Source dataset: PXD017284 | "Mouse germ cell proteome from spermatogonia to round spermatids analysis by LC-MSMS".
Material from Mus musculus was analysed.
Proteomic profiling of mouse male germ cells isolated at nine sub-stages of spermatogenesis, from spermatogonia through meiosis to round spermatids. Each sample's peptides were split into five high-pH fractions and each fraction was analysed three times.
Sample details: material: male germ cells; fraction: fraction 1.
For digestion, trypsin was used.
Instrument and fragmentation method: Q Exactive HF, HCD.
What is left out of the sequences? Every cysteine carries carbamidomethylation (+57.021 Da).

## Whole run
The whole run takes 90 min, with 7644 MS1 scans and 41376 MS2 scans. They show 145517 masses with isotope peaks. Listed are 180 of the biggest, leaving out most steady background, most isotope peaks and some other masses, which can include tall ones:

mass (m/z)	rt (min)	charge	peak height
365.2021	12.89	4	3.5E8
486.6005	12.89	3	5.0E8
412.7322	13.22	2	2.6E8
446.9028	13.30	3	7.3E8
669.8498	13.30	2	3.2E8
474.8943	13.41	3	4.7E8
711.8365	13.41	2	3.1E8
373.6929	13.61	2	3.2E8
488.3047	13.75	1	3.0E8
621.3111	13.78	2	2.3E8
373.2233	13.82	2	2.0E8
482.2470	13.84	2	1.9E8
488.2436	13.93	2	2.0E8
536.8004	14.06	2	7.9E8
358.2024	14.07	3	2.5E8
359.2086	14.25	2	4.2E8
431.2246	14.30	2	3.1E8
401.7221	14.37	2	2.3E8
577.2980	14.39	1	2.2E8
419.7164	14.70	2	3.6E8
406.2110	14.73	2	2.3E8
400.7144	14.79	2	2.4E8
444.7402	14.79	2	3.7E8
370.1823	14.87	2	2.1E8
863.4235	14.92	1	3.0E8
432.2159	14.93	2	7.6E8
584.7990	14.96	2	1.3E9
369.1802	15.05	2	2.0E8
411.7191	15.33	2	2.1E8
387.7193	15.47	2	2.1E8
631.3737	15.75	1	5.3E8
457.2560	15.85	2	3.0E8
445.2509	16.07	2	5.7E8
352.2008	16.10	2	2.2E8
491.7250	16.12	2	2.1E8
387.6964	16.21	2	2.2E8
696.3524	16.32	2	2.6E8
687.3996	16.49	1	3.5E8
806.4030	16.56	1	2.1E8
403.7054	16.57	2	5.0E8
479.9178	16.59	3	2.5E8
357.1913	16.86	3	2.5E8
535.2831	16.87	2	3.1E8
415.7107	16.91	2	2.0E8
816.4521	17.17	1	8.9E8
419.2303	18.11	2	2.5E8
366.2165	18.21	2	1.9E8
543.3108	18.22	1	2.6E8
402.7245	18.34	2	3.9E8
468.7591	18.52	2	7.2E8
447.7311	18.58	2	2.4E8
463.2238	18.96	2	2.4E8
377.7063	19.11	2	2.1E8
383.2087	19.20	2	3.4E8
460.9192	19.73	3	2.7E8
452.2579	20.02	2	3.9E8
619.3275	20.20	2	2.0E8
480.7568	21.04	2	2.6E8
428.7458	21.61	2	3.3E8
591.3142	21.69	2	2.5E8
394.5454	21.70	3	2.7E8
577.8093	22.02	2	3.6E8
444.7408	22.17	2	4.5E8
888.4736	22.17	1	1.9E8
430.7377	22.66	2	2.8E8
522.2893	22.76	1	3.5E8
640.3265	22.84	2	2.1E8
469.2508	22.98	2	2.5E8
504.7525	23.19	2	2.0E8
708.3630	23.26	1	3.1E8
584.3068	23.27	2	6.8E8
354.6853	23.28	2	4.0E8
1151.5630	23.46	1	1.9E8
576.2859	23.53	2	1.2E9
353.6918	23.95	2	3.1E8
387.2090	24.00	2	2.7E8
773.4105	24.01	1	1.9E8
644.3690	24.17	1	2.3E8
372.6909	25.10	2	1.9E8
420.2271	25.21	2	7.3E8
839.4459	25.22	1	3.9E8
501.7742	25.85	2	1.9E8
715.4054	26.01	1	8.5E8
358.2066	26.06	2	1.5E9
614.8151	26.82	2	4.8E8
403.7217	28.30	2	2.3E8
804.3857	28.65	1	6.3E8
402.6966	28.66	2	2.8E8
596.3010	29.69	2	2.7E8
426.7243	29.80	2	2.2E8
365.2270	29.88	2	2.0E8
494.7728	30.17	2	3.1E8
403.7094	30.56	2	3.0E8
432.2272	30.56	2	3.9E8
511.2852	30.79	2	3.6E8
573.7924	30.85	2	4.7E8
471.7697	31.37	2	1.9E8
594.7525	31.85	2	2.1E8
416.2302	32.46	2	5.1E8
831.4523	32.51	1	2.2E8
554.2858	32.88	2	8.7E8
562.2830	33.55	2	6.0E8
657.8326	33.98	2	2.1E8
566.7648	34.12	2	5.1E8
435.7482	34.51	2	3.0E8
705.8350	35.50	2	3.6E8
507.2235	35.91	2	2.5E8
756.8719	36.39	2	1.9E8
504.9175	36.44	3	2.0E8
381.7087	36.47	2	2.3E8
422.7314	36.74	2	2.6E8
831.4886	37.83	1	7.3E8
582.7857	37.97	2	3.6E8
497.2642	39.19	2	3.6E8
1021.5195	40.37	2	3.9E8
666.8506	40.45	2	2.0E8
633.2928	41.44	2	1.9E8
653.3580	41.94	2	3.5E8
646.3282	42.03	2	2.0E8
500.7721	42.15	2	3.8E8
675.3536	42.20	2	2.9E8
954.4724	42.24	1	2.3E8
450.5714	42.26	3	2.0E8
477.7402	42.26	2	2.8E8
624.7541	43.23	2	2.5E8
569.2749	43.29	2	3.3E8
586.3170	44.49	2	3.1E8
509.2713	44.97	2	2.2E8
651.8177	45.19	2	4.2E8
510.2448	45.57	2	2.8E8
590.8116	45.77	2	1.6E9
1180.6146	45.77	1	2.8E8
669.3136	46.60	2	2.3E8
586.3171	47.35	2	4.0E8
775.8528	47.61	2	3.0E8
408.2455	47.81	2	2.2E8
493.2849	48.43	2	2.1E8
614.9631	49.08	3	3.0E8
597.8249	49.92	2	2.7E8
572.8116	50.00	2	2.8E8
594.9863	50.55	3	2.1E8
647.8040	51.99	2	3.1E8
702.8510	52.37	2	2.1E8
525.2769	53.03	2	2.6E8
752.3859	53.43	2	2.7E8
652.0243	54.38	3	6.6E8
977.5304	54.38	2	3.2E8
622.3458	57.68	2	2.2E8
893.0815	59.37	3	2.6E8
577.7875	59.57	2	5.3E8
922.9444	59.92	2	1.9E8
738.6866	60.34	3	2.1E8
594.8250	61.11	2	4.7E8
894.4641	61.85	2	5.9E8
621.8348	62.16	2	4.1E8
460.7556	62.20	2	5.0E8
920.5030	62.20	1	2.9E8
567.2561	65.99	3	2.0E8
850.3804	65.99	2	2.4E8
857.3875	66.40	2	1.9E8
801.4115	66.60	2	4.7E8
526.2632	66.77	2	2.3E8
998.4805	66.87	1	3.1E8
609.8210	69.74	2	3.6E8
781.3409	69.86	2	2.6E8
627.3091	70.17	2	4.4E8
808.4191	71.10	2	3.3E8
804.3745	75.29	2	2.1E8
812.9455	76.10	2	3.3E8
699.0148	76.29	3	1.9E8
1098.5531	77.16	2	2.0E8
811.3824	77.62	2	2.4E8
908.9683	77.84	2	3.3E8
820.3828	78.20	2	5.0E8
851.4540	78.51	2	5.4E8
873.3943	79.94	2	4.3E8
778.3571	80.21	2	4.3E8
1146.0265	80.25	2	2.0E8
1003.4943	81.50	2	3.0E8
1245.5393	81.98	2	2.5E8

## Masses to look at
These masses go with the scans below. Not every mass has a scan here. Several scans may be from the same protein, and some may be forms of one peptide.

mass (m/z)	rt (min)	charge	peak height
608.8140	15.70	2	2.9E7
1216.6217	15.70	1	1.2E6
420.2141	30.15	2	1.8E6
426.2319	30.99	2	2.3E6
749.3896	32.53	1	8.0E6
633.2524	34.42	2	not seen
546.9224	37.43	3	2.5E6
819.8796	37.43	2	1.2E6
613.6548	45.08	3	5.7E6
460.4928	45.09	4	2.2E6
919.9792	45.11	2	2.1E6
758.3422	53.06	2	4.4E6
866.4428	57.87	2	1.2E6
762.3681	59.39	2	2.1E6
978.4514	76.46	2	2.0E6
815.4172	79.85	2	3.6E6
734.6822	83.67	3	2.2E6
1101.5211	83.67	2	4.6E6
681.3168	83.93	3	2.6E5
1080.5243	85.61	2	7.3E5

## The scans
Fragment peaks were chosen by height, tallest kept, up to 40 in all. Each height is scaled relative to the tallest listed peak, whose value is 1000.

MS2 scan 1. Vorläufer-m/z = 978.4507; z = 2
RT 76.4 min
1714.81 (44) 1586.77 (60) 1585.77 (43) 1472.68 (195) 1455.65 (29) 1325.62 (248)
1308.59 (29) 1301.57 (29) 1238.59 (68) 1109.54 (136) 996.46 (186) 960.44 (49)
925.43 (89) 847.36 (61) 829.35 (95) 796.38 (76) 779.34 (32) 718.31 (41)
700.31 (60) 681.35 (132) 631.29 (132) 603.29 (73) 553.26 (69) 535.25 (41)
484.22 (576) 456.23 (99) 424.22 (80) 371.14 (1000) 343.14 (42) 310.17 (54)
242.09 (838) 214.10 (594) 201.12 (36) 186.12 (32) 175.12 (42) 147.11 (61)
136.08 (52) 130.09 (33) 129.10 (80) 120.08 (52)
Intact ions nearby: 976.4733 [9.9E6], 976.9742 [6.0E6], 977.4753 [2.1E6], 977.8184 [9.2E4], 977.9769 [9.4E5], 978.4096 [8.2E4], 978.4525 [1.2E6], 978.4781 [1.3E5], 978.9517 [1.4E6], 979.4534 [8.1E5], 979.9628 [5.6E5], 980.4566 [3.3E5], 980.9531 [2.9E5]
Rank 1: none found

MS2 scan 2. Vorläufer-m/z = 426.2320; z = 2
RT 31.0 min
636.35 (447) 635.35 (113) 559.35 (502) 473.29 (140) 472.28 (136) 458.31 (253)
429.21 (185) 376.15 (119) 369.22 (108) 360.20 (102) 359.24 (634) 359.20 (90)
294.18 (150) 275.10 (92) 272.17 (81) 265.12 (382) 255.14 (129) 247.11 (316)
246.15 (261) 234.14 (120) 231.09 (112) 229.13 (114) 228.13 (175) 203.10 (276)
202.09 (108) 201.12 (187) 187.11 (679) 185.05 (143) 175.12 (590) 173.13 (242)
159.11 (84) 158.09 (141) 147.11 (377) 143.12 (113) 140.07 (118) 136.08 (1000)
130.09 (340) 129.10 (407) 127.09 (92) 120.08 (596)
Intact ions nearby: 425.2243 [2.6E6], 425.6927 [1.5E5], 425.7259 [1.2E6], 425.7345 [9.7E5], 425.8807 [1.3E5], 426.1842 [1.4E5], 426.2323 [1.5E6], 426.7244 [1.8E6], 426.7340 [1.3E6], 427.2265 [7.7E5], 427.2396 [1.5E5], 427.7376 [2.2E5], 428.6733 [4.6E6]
Rank 1: EYTVLAR, near certain
From: WD repeat-containing protein 90 (Wdr90, Q6ZPG2)
What each peak is:
636.35 (447)(none) 635.35 (113)(none) 559.35 (502)(y5) 473.29 (140)(none) 472.28 (136)(none) 458.31 (253)(y4)
429.21 (185)(none) 376.15 (119)(b3-H2O) 369.22 (108)(none) 360.20 (102)(none) 359.24 (634)(y3) 359.20 (90)(none)
294.18 (150)(none) 275.10 (92)(b2-H2O) 272.17 (81)(none) 265.12 (382)(a2) 255.14 (129)(none) 247.11 (316)(none)
246.15 (261)(y2) 234.14 (120)(none) 231.09 (112)(none) 229.13 (114)(y2-NH3) 228.13 (175)(none) 203.10 (276)(none)
202.09 (108)(none) 201.12 (187)(none) 187.11 (679)(none) 185.05 (143)(none) 175.12 (590)(y1) 173.13 (242)(none)
159.11 (84)(none) 158.09 (141)(y1-NH3) 147.11 (377)(none) 143.12 (113)(none) 140.07 (118)(none) 136.08 (1000)(imm Y)
130.09 (340)(none) 129.10 (407)(none) 127.09 (92)(none) 120.08 (596)(none)

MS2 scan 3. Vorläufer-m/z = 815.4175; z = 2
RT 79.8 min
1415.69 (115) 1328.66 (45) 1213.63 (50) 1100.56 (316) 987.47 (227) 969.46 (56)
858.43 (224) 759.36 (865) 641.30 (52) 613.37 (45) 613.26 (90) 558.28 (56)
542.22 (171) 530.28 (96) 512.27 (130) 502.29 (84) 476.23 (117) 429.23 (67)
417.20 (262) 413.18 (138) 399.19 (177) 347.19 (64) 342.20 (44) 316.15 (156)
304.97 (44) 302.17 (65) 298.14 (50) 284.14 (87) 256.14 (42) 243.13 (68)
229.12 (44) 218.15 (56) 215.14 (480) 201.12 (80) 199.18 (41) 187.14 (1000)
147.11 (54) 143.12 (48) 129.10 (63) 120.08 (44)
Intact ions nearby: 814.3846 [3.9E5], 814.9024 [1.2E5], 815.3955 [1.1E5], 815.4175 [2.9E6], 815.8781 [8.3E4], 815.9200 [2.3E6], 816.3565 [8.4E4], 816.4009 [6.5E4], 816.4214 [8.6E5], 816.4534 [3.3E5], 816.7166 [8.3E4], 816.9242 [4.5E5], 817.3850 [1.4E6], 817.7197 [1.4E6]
Rank 1: TLSDIIEVPWEEAK, near certain
From: Zinc finger protein 597 (Zfp597, E9Q6S0)
What each peak is:
1415.69 (115)(y12) 1328.66 (45)(y11) 1213.63 (50)(none) 1100.56 (316)(y9) 987.47 (227)(y8) 969.46 (56)(y8-H2O)
858.43 (224)(y7) 759.36 (865)(y6) 641.30 (52)(none) 613.37 (45)(none) 613.26 (90)(internal PWEEA) 558.28 (56)(none)
542.22 (171)(internal PWEE) 530.28 (96)(b5) 512.27 (130)(b5-H2O) 502.29 (84)(a5) 476.23 (117)(y4) 429.23 (67)(internal LSDI)
417.20 (262)(b4) 413.18 (138)(internal PWE) 399.19 (177)(b4-H2O) 347.19 (64)(y3) 342.20 (44)(internal DII) 316.15 (156)(internal LSD)
304.97 (44)(none) 302.17 (65)(b3) 298.14 (50)(internal LSD-H2O) 284.14 (87)(internal PW) 256.14 (42)(internal PW-CO) 243.13 (68)(internal IE)
229.12 (44)(internal DI) 218.15 (56)(y2) 215.14 (480)(b2) 201.12 (80)(y2-NH3) 199.18 (41)(none) 187.14 (1000)(a2)
147.11 (54)(y1) 143.12 (48)(none) 129.10 (63)(y1-H2O) 120.08 (44)(none)

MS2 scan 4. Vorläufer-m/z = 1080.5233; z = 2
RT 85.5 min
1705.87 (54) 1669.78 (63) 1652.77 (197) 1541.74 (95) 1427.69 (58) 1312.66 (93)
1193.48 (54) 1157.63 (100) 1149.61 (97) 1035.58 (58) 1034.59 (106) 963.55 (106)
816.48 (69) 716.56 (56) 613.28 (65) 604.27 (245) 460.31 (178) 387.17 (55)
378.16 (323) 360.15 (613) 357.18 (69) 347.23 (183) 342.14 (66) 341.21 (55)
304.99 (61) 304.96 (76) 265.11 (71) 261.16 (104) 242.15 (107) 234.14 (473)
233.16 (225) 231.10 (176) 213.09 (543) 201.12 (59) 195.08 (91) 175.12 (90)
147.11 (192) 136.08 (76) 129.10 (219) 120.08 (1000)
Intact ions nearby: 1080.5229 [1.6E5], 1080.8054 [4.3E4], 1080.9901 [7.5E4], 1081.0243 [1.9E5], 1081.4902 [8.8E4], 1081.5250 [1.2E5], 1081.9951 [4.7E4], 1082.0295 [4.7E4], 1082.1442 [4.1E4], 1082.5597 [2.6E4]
Rank 1: ETFIQNDYDAFENLLISK, near certain
From: a variant or close relative of NACHT, LRR and PYD domains-containing protein 4F (Nlrp4f, Q66X05)
What each peak is:
1705.87 (54)(none) 1669.78 (63)(y14) 1652.77 (197)(y14-NH3) 1541.74 (95)(y13) 1427.69 (58)(y12) 1312.66 (93)(y11)
1193.48 (54)(none) 1157.63 (100)(none) 1149.61 (97)(y10) 1035.58 (58)(none) 1034.59 (106)(y9) 963.55 (106)(y8)
816.48 (69)(y7) 716.56 (56)(none) 613.28 (65)(none) 604.27 (245)(none) 460.31 (178)(y4) 387.17 (55)(none)
378.16 (323)(b3) 360.15 (613)(b3-H2O) 357.18 (69)(internal ENL) 347.23 (183)(y3) 342.14 (66)(none) 341.21 (55)(internal NLL)
304.99 (61)(none) 304.96 (76)(none) 265.11 (71)(none) 261.16 (104)(internal FI) 242.15 (107)(internal IQ) 234.14 (473)(y2)
233.16 (225)(internal FI-CO) 231.10 (176)(b2) 213.09 (543)(b2-H2O) 201.12 (59)(internal IS) 195.08 (91)(none) 175.12 (90)(none)
147.11 (192)(y1) 136.08 (76)(imm Y) 129.10 (219)(y1-H2O) 120.08 (1000)(imm F)

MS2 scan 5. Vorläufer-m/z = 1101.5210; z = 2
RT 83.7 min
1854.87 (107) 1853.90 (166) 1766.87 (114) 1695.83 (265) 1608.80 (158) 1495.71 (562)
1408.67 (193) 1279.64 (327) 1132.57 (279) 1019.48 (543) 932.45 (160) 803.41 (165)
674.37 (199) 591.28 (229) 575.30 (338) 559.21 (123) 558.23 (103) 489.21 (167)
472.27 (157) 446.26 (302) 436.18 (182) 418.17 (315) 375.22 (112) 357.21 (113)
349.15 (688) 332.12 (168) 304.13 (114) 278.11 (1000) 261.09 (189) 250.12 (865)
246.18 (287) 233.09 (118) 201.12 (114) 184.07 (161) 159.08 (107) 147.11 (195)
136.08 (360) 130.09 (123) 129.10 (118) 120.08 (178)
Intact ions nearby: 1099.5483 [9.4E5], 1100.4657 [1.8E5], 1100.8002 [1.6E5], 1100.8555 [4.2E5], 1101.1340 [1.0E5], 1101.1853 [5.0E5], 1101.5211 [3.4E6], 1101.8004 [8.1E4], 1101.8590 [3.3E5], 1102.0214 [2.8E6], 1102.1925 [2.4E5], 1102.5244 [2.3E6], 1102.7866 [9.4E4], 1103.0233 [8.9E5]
Rank 1: NYASASLSEFLSEEVEAEVK, near certain
From: Nucleolar protein 58 (Nop58, Q6DFW4)
What each peak is:
1854.87 (107)(none) 1853.90 (166)(y17) 1766.87 (114)(y16) 1695.83 (265)(y15) 1608.80 (158)(y14) 1495.71 (562)(y13)
1408.67 (193)(y12) 1279.64 (327)(y11) 1132.57 (279)(y10) 1019.48 (543)(y9) 932.45 (160)(y8) 803.41 (165)(y7)
674.37 (199)(y6) 591.28 (229)(none) 575.30 (338)(y5) 559.21 (123)(none) 558.23 (103)(none) 489.21 (167)(b5-H2O)
472.27 (157)(none) 446.26 (302)(y4) 436.18 (182)(b4) 418.17 (315)(b4-H2O) 375.22 (112)(y3) 357.21 (113)(y3-H2O)
349.15 (688)(b3) 332.12 (168)(b3-NH3) 304.13 (114)(none) 278.11 (1000)(b2) 261.09 (189)(b2-NH3) 250.12 (865)(a2)
246.18 (287)(y2) 233.09 (118)(none) 201.12 (114)(internal SL) 184.07 (161)(none) 159.08 (107)(internal AS) 147.11 (195)(y1)
136.08 (360)(imm Y) 130.09 (123)(y1-NH3) 129.10 (118)(y1-H2O) 120.08 (178)(imm F)

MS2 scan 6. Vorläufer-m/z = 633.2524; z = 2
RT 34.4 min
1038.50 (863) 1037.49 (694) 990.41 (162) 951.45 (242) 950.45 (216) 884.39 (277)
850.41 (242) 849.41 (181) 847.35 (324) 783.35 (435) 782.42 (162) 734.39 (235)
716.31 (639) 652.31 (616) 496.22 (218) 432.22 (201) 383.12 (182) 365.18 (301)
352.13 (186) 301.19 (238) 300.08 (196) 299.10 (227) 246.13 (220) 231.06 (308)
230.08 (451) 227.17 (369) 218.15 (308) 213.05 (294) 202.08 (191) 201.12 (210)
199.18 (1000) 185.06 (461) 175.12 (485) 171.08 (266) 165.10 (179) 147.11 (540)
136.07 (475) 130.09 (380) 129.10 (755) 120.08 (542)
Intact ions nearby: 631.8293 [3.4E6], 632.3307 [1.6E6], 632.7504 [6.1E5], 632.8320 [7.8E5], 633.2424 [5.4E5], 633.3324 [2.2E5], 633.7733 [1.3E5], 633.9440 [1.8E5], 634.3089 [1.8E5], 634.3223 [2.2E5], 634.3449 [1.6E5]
Rank 1: no reliable match

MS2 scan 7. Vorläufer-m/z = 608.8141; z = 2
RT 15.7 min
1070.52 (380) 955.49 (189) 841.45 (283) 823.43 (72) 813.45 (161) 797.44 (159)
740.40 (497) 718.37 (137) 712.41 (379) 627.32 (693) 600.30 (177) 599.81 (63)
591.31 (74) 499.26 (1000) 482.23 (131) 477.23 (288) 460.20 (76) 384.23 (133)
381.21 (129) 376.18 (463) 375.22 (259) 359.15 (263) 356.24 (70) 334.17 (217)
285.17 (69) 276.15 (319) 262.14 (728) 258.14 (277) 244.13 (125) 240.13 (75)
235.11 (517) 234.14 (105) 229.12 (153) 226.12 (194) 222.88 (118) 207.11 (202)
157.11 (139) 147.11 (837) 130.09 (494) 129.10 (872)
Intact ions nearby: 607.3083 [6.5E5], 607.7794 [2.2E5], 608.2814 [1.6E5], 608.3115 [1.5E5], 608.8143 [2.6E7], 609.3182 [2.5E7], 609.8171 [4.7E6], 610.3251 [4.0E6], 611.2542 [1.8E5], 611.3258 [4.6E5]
Rank 1: RQVDQLTNDK, near certain
From: Vimentin (Vim, P20152)
What each peak is:
1070.52 (380)(b9) 955.49 (189)(b8) 841.45 (283)(b7) 823.43 (72)(b7-H2O) 813.45 (161)(a7) 797.44 (159)(none)
740.40 (497)(b6) 718.37 (137)(y6) 712.41 (379)(a6) 627.32 (693)(b5) 600.30 (177)(p-NH3^2+) 599.81 (63)(p-H2O^2+)
591.31 (74)(none) 499.26 (1000)(b4) 482.23 (131)(b4-NH3) 477.23 (288)(y4) 460.20 (76)(y4-NH3) 384.23 (133)(b3)
381.21 (129)(none) 376.18 (463)(y3) 375.22 (259)(none) 359.15 (263)(y3-NH3) 356.24 (70)(a3) 334.17 (217)(none)
285.17 (69)(b2) 276.15 (319)(none) 262.14 (728)(y2) 258.14 (277)(none) 244.13 (125)(y2-H2O) 240.13 (75)(none)
235.11 (517)(none) 234.14 (105)(none) 229.12 (153)(none) 226.12 (194)(none) 222.88 (118)(none) 207.11 (202)(none)
157.11 (139)(none) 147.11 (837)(y1) 130.09 (494)(y1-NH3) 129.10 (872)(y1-H2O)

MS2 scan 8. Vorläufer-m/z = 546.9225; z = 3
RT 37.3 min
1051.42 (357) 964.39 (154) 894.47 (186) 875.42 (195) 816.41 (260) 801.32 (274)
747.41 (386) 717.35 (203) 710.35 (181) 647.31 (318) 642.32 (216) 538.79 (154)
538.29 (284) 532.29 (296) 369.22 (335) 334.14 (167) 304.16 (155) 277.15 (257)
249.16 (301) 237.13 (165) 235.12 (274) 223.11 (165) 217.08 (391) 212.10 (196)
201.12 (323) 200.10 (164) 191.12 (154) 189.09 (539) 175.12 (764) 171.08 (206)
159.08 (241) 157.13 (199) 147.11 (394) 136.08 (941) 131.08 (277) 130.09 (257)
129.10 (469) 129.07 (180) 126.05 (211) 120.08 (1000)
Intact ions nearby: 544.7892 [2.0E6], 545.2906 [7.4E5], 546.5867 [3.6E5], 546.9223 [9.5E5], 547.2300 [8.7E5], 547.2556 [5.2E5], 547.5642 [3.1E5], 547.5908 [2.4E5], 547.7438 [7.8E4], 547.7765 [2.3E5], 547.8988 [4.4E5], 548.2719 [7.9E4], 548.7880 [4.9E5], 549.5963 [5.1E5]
Rank 1: SEEEAQAALNHFHR, very likely
From: Probable RNA-binding protein 19 (Rbm19, Q8R3C6)
What each peak is:
1051.42 (357)(none) 964.39 (154)(none) 894.47 (186)(y7) 875.42 (195)(none) 816.41 (260)(none) 801.32 (274)(none)
747.41 (386)(none) 717.35 (203)(none) 710.35 (181)(y5) 647.31 (318)(none) 642.32 (216)(none) 538.79 (154)(none)
538.29 (284)(none) 532.29 (296)(none) 369.22 (335)(none) 334.14 (167)(none) 304.16 (155)(none) 277.15 (257)(none)
249.16 (301)(none) 237.13 (165)(none) 235.12 (274)(none) 223.11 (165)(none) 217.08 (391)(b2) 212.10 (196)(none)
201.12 (323)(none) 200.10 (164)(none) 191.12 (154)(none) 189.09 (539)(a2) 175.12 (764)(y1) 171.08 (206)(none)
159.08 (241)(none) 157.13 (199)(none) 147.11 (394)(none) 136.08 (941)(none) 131.08 (277)(none) 130.09 (257)(none)
129.10 (469)(none) 129.07 (180)(none) 126.05 (211)(none) 120.08 (1000)(imm F)

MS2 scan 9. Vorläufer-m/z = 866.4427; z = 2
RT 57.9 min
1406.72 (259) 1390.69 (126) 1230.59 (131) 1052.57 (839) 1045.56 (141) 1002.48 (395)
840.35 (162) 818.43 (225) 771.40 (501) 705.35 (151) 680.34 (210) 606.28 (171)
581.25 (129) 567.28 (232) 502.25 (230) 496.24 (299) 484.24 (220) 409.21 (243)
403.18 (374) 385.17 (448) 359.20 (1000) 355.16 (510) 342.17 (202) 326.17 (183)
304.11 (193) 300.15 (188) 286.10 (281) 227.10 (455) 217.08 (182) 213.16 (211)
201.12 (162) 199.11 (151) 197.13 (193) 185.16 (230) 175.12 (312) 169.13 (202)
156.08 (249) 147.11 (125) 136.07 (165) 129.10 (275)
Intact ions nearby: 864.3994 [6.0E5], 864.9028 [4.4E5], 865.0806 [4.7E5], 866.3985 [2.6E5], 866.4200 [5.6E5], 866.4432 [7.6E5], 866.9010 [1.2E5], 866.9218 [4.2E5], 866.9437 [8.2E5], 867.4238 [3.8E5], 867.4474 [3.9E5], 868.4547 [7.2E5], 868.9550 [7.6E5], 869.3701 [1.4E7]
Rank 1: VPEPEQPALPSLDPSR, very likely
From: Protein phosphatase 1 regulatory subunit 12C (Ppp1r12c, Q3UMT1)
What each peak is:
1406.72 (259)(y13) 1390.69 (126)(none) 1230.59 (131)(none) 1052.57 (839)(y10) 1045.56 (141)(none) 1002.48 (395)(none)
840.35 (162)(none) 818.43 (225)(none) 771.40 (501)(y7) 705.35 (151)(none) 680.34 (210)(none) 606.28 (171)(none)
581.25 (129)(internal PEPEQ) 567.28 (232)(none) 502.25 (230)(none) 496.24 (299)(none) 484.24 (220)(none) 409.21 (243)(none)
403.18 (374)(none) 385.17 (448)(none) 359.20 (1000)(y3) 355.16 (510)(internal PEQ) 342.17 (202)(none) 326.17 (183)(b3)
304.11 (193)(none) 300.15 (188)(none) 286.10 (281)(none) 227.10 (455)(none) 217.08 (182)(none) 213.16 (211)(none)
201.12 (162)(none) 199.11 (151)(none) 197.13 (193)(b2) 185.16 (230)(none) 175.12 (312)(y1) 169.13 (202)(a2)
156.08 (249)(none) 147.11 (125)(none) 136.07 (165)(none) 129.10 (275)(none)

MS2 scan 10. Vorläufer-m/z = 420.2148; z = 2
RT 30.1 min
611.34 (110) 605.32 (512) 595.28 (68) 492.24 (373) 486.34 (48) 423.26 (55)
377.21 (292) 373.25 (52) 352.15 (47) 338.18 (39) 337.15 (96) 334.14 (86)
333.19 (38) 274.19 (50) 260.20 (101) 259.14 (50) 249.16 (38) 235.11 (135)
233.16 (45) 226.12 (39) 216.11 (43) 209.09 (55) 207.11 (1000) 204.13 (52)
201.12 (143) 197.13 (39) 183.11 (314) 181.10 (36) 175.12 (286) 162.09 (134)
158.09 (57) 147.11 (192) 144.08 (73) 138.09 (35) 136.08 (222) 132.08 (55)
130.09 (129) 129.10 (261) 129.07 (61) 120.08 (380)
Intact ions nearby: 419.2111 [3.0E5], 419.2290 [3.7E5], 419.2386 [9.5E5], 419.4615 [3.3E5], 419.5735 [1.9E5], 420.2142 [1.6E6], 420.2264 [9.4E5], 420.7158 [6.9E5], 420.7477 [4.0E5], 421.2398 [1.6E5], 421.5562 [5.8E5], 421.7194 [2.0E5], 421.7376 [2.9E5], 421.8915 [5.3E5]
Rank 1: SFIDTTR, near certain
From: Probable RNA-binding protein 19 (Rbm19, Q8R3C6)
What each peak is:
611.34 (110)(none) 605.32 (512)(y5) 595.28 (68)(none) 492.24 (373)(y4) 486.34 (48)(none) 423.26 (55)(none)
377.21 (292)(y3) 373.25 (52)(none) 352.15 (47)(none) 338.18 (39)(none) 337.15 (96)(none) 334.14 (86)(none)
333.19 (38)(none) 274.19 (50)(none) 260.20 (101)(none) 259.14 (50)(y2-NH3) 249.16 (38)(none) 235.11 (135)(b2)
233.16 (45)(none) 226.12 (39)(none) 216.11 (43)(none) 209.09 (55)(none) 207.11 (1000)(a2) 204.13 (52)(none)
201.12 (143)(none) 197.13 (39)(none) 183.11 (314)(none) 181.10 (36)(none) 175.12 (286)(y1) 162.09 (134)(none)
158.09 (57)(y1-NH3) 147.11 (192)(none) 144.08 (73)(none) 138.09 (35)(none) 136.08 (222)(none) 132.08 (55)(none)
130.09 (129)(none) 129.10 (261)(none) 129.07 (61)(none) 120.08 (380)(imm F)

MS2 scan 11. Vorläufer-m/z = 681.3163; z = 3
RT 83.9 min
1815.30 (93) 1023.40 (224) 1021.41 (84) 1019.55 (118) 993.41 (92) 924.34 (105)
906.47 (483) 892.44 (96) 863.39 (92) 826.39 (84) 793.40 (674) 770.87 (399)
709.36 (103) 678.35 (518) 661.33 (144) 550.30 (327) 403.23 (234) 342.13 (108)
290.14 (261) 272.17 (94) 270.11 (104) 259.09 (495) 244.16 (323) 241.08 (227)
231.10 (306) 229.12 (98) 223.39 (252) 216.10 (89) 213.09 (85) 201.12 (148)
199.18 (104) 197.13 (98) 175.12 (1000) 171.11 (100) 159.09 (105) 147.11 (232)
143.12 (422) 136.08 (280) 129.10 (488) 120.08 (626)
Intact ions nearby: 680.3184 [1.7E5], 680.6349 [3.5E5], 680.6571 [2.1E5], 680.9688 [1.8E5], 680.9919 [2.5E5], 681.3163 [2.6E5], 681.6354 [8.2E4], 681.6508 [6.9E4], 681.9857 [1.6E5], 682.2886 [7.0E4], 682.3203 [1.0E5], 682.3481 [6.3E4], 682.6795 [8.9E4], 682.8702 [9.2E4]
Rank 1: EEIQPGDMVIIDQFIDR with an aluminium ion in place of three protons (+23.958 Da); the site is not settled, very likely
From: S-methyl-5'-thioadenosine phosphorylase (Mtap, Q9CQ65)
What each peak is:
1815.30 (93)(none) 1023.40 (224)(b9) 1021.41 (84)(none) 1019.55 (118)(y8) 993.41 (92)(none) 924.34 (105)(b8)
906.47 (483)(y7) 892.44 (96)(y15^2+) 863.39 (92)(none) 826.39 (84)(none) 793.40 (674)(y6) 770.87 (399)(none)
709.36 (103)(none) 678.35 (518)(y5) 661.33 (144)(y5-NH3) 550.30 (327)(y4) 403.23 (234)(y3) 342.13 (108)(none)
290.14 (261)(y2) 272.17 (94)(none) 270.11 (104)(none) 259.09 (495)(b2) 244.16 (323)(none) 241.08 (227)(b2-H2O)
231.10 (306)(a2) 229.12 (98)(internal ID) 223.39 (252)(none) 216.10 (89)(none) 213.09 (85)(none) 201.12 (148)(internal ID-CO)
199.18 (104)(none) 197.13 (98)(none) 175.12 (1000)(y1) 171.11 (100)(none) 159.09 (105)(none) 147.11 (232)(none)
143.12 (422)(none) 136.08 (280)(none) 129.10 (488)(none) 120.08 (626)(imm F)

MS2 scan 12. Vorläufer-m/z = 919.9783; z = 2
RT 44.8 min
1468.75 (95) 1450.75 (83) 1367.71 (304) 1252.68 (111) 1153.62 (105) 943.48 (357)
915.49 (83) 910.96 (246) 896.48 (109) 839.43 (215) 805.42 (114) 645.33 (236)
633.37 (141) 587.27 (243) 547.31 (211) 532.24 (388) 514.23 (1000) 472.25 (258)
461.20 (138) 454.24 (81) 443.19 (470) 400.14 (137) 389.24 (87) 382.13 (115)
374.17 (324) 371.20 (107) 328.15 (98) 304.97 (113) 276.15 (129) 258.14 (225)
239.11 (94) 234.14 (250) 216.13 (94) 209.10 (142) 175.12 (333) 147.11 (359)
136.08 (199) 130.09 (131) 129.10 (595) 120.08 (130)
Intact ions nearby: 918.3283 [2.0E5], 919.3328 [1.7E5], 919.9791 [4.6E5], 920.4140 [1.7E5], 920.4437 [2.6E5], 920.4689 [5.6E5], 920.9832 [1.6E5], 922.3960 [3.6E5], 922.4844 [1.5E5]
Rank 1: RETNLESLPLVDTHSK, very likely
From: Vimentin (Vim, P20152)
What each peak is:
1468.75 (95)(b13) 1450.75 (83)(b13-H2O) 1367.71 (304)(b12) 1252.68 (111)(b11) 1153.62 (105)(b10) 943.48 (357)(b8)
915.49 (83)(a8) 910.96 (246)(none) 896.48 (109)(y8) 839.43 (215)(none) 805.42 (114)(none) 645.33 (236)(none)
633.37 (141)(none) 587.27 (243)(y5) 547.31 (211)(none) 532.24 (388)(none) 514.23 (1000)(none) 472.25 (258)(y4)
461.20 (138)(none) 454.24 (81)(y4-H2O) 443.19 (470)(none) 400.14 (137)(none) 389.24 (87)(none) 382.13 (115)(none)
374.17 (324)(none) 371.20 (107)(y3) 328.15 (98)(none) 304.97 (113)(none) 276.15 (129)(none) 258.14 (225)(none)
239.11 (94)(none) 234.14 (250)(y2) 216.13 (94)(y2-H2O) 209.10 (142)(none) 175.12 (333)(none) 147.11 (359)(y1)
136.08 (199)(none) 130.09 (131)(y1-NH3) 129.10 (595)(y1-H2O) 120.08 (130)(none)

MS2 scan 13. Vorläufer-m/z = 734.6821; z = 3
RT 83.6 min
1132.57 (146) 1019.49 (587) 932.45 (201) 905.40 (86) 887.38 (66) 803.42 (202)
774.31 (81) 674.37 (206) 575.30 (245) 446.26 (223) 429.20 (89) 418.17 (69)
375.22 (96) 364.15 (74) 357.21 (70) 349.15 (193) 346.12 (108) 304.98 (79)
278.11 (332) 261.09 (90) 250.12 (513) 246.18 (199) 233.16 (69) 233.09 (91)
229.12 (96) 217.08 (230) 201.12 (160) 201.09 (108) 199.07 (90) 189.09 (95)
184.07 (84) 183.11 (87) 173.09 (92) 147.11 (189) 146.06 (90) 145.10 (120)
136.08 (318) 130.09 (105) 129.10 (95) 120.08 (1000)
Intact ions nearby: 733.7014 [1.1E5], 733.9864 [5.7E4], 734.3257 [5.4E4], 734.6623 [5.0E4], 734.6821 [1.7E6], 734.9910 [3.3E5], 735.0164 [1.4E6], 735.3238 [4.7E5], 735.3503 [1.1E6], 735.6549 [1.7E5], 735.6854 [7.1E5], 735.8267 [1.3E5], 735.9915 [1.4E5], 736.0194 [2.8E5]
The same neutral mass as scan 5, in a different charge state and at about the same time. The peaks in common include scan 5's y3, y4, y5, y6, y7, y8, y9 and y10.
Rank 1: NYASASLSEFLSEEVEAEVK, near certain
From: Nucleolar protein 58 (Nop58, Q6DFW4)
What each peak is:
1132.57 (146)(y10) 1019.49 (587)(y9) 932.45 (201)(y8) 905.40 (86)(b9-H2O) 887.38 (66)(none) 803.42 (202)(y7)
774.31 (81)(none) 674.37 (206)(y6) 575.30 (245)(y5) 446.26 (223)(y4) 429.20 (89)(internal EVEA) 418.17 (69)(b4-H2O)
375.22 (96)(y3) 364.15 (74)(internal SEF) 357.21 (70)(y3-H2O) 349.15 (193)(b3) 346.12 (108)(internal SEE) 304.98 (79)(none)
278.11 (332)(b2) 261.09 (90)(b2-NH3) 250.12 (513)(a2) 246.18 (199)(y2) 233.16 (69)(none) 233.09 (91)(none)
229.12 (96)(internal EV) 217.08 (230)(internal SE) 201.12 (160)(internal SL) 201.09 (108)(internal EA) 199.07 (90)(internal SE-H2O) 189.09 (95)(internal SE-CO)
184.07 (84)(none) 183.11 (87)(internal SL-H2O) 173.09 (92)(internal EA-CO) 147.11 (189)(y1) 146.06 (90)(none) 145.10 (120)(none)
136.08 (318)(imm Y) 130.09 (105)(y1-NH3) 129.10 (95)(y1-H2O) 120.08 (1000)(imm F)

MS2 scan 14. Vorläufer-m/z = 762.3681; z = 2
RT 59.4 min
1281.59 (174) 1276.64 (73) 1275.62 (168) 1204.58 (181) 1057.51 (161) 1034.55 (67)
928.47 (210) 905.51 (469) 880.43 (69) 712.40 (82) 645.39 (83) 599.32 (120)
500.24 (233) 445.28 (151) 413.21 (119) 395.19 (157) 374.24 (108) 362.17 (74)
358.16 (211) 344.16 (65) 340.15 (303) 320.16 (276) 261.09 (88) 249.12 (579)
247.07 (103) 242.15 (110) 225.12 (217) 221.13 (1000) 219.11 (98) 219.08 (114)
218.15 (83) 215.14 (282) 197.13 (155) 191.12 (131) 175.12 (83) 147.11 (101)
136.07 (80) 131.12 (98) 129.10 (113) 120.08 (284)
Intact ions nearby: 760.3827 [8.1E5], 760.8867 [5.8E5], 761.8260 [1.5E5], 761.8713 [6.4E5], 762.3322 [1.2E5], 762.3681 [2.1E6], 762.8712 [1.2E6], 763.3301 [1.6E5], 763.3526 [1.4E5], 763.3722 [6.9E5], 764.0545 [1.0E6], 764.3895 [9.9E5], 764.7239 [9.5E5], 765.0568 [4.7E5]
Rank 1: TFAFESELVSHEK, near certain
From: Zinc finger protein 597 (Zfp597, E9Q6S0)
What each peak is:
1281.59 (174)(none) 1276.64 (73)(none) 1275.62 (168)(y11) 1204.58 (181)(y10) 1057.51 (161)(y9) 1034.55 (67)(none)
928.47 (210)(y8) 905.51 (469)(none) 880.43 (69)(none) 712.40 (82)(y6) 645.39 (83)(none) 599.32 (120)(y5)
500.24 (233)(y4) 445.28 (151)(none) 413.21 (119)(y3) 395.19 (157)(none) 374.24 (108)(none) 362.17 (74)(none)
358.16 (211)(none) 344.16 (65)(none) 340.15 (303)(none) 320.16 (276)(b3) 261.09 (88)(none) 249.12 (579)(b2)
247.07 (103)(none) 242.15 (110)(none) 225.12 (217)(none) 221.13 (1000)(a2) 219.11 (98)(internal FA) 219.08 (114)(none)
218.15 (83)(none) 215.14 (282)(none) 197.13 (155)(none) 191.12 (131)(internal FA-CO) 175.12 (83)(none) 147.11 (101)(y1)
136.07 (80)(none) 131.12 (98)(none) 129.10 (113)(y1-H2O) 120.08 (284)(imm F)

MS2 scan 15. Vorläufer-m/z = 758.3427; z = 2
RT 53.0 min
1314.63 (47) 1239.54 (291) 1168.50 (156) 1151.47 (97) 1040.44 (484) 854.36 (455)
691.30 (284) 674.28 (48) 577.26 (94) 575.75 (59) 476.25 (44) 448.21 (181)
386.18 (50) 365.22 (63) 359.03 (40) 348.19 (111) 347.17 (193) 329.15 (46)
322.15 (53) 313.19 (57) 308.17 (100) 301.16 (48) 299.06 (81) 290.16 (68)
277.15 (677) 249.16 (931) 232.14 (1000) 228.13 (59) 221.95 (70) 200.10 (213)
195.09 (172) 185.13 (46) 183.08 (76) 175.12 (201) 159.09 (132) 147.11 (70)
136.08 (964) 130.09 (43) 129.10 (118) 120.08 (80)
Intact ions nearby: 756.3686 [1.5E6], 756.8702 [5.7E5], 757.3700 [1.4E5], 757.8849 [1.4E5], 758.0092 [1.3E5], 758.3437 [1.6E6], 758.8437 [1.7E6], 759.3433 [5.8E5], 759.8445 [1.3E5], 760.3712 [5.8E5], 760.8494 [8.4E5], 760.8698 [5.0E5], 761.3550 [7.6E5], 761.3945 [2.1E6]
Rank 1: YLAQWYNETN[Deamidated]GR, near certain
From: NEDD8-activating enzyme E1 regulatory subunit (Nae1, Q8VBW6)
What each peak is:
1314.63 (47)(none) 1239.54 (291)(y10) 1168.50 (156)(y9) 1151.47 (97)(y9-NH3) 1040.44 (484)(y8) 854.36 (455)(y7)
691.30 (284)(y6) 674.28 (48)(y6-NH3) 577.26 (94)(y5) 575.75 (59)(y9-H2O^2+) 476.25 (44)(b4) 448.21 (181)(y4)
386.18 (50)(internal AQW) 365.22 (63)(none) 359.03 (40)(none) 348.19 (111)(b3) 347.17 (193)(y3) 329.15 (46)(y3-H2O)
322.15 (53)(none) 313.19 (57)(internal LAQ) 308.17 (100)(none) 301.16 (48)(none) 299.06 (81)(none) 290.16 (68)(none)
277.15 (677)(b2) 249.16 (931)(a2) 232.14 (1000)(y2) 228.13 (59)(none) 221.95 (70)(none) 200.10 (213)(internal AQ)
195.09 (172)(none) 185.13 (46)(internal LA) 183.08 (76)(none) 175.12 (201)(y1) 159.09 (132)(imm W) 147.11 (70)(none)
136.08 (964)(imm Y) 130.09 (43)(none) 129.10 (118)(none) 120.08 (80)(none)

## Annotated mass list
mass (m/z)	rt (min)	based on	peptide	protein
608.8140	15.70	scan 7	RQVDQLTNDK	Vim
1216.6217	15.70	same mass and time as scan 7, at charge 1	RQVDQLTNDK	Vim
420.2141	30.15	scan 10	SFIDTTR	Rbm19
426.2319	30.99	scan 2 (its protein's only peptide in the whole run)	EYTVLAR	Wdr90 (rests on one peptide)
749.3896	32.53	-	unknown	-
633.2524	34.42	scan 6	unknown	-
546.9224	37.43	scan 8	SEEEAQAALNHFHR	Rbm19
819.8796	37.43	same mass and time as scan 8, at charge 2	SEEEAQAALNHFHR	Rbm19
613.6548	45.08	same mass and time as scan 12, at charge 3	RETNLESLPLVDTHSK	Vim
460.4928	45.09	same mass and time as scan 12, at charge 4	RETNLESLPLVDTHSK	Vim
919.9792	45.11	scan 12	RETNLESLPLVDTHSK	Vim
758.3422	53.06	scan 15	YLAQWYNETN[Deamidated]GR	Nae1
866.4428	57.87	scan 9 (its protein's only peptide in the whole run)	VPEPEQPALPSLDPSR	Ppp1r12c (rests on one peptide)
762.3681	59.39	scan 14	TFAFESELVSHEK	Zfp597
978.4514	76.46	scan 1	unknown	-
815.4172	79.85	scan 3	TLSDIIEVPWEEAK	Zfp597
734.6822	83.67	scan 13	NYASASLSEFLSEEVEAEVK	Nop58
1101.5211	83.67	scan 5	NYASASLSEFLSEEVEAEVK	Nop58
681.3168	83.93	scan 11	EEIQPGDMVIIDQFIDR plus an aluminium ion in place of three protons (+23.958 Da), site not determined	Mtap
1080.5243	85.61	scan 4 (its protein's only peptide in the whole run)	ETFIQNDYDAFENLLISK	a variant or close relative of Nlrp4f (rests on one peptide)

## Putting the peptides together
- Scans 3 and 14: 2 peptides of Zinc finger protein 597 (Zfp597, E9Q6S0). These scans cover residues 139-152 and 372-384 of its 419 residues.
- Scans 7 and 12: 2 peptides of Vimentin (Vim, P20152). These scans cover residues 159-168 and 424-439 of its 466 residues.
- Scans 8 and 10: 2 peptides of Probable RNA-binding protein 19 (Rbm19, Q8R3C6). These scans cover residues 51-71 of its 952 residues.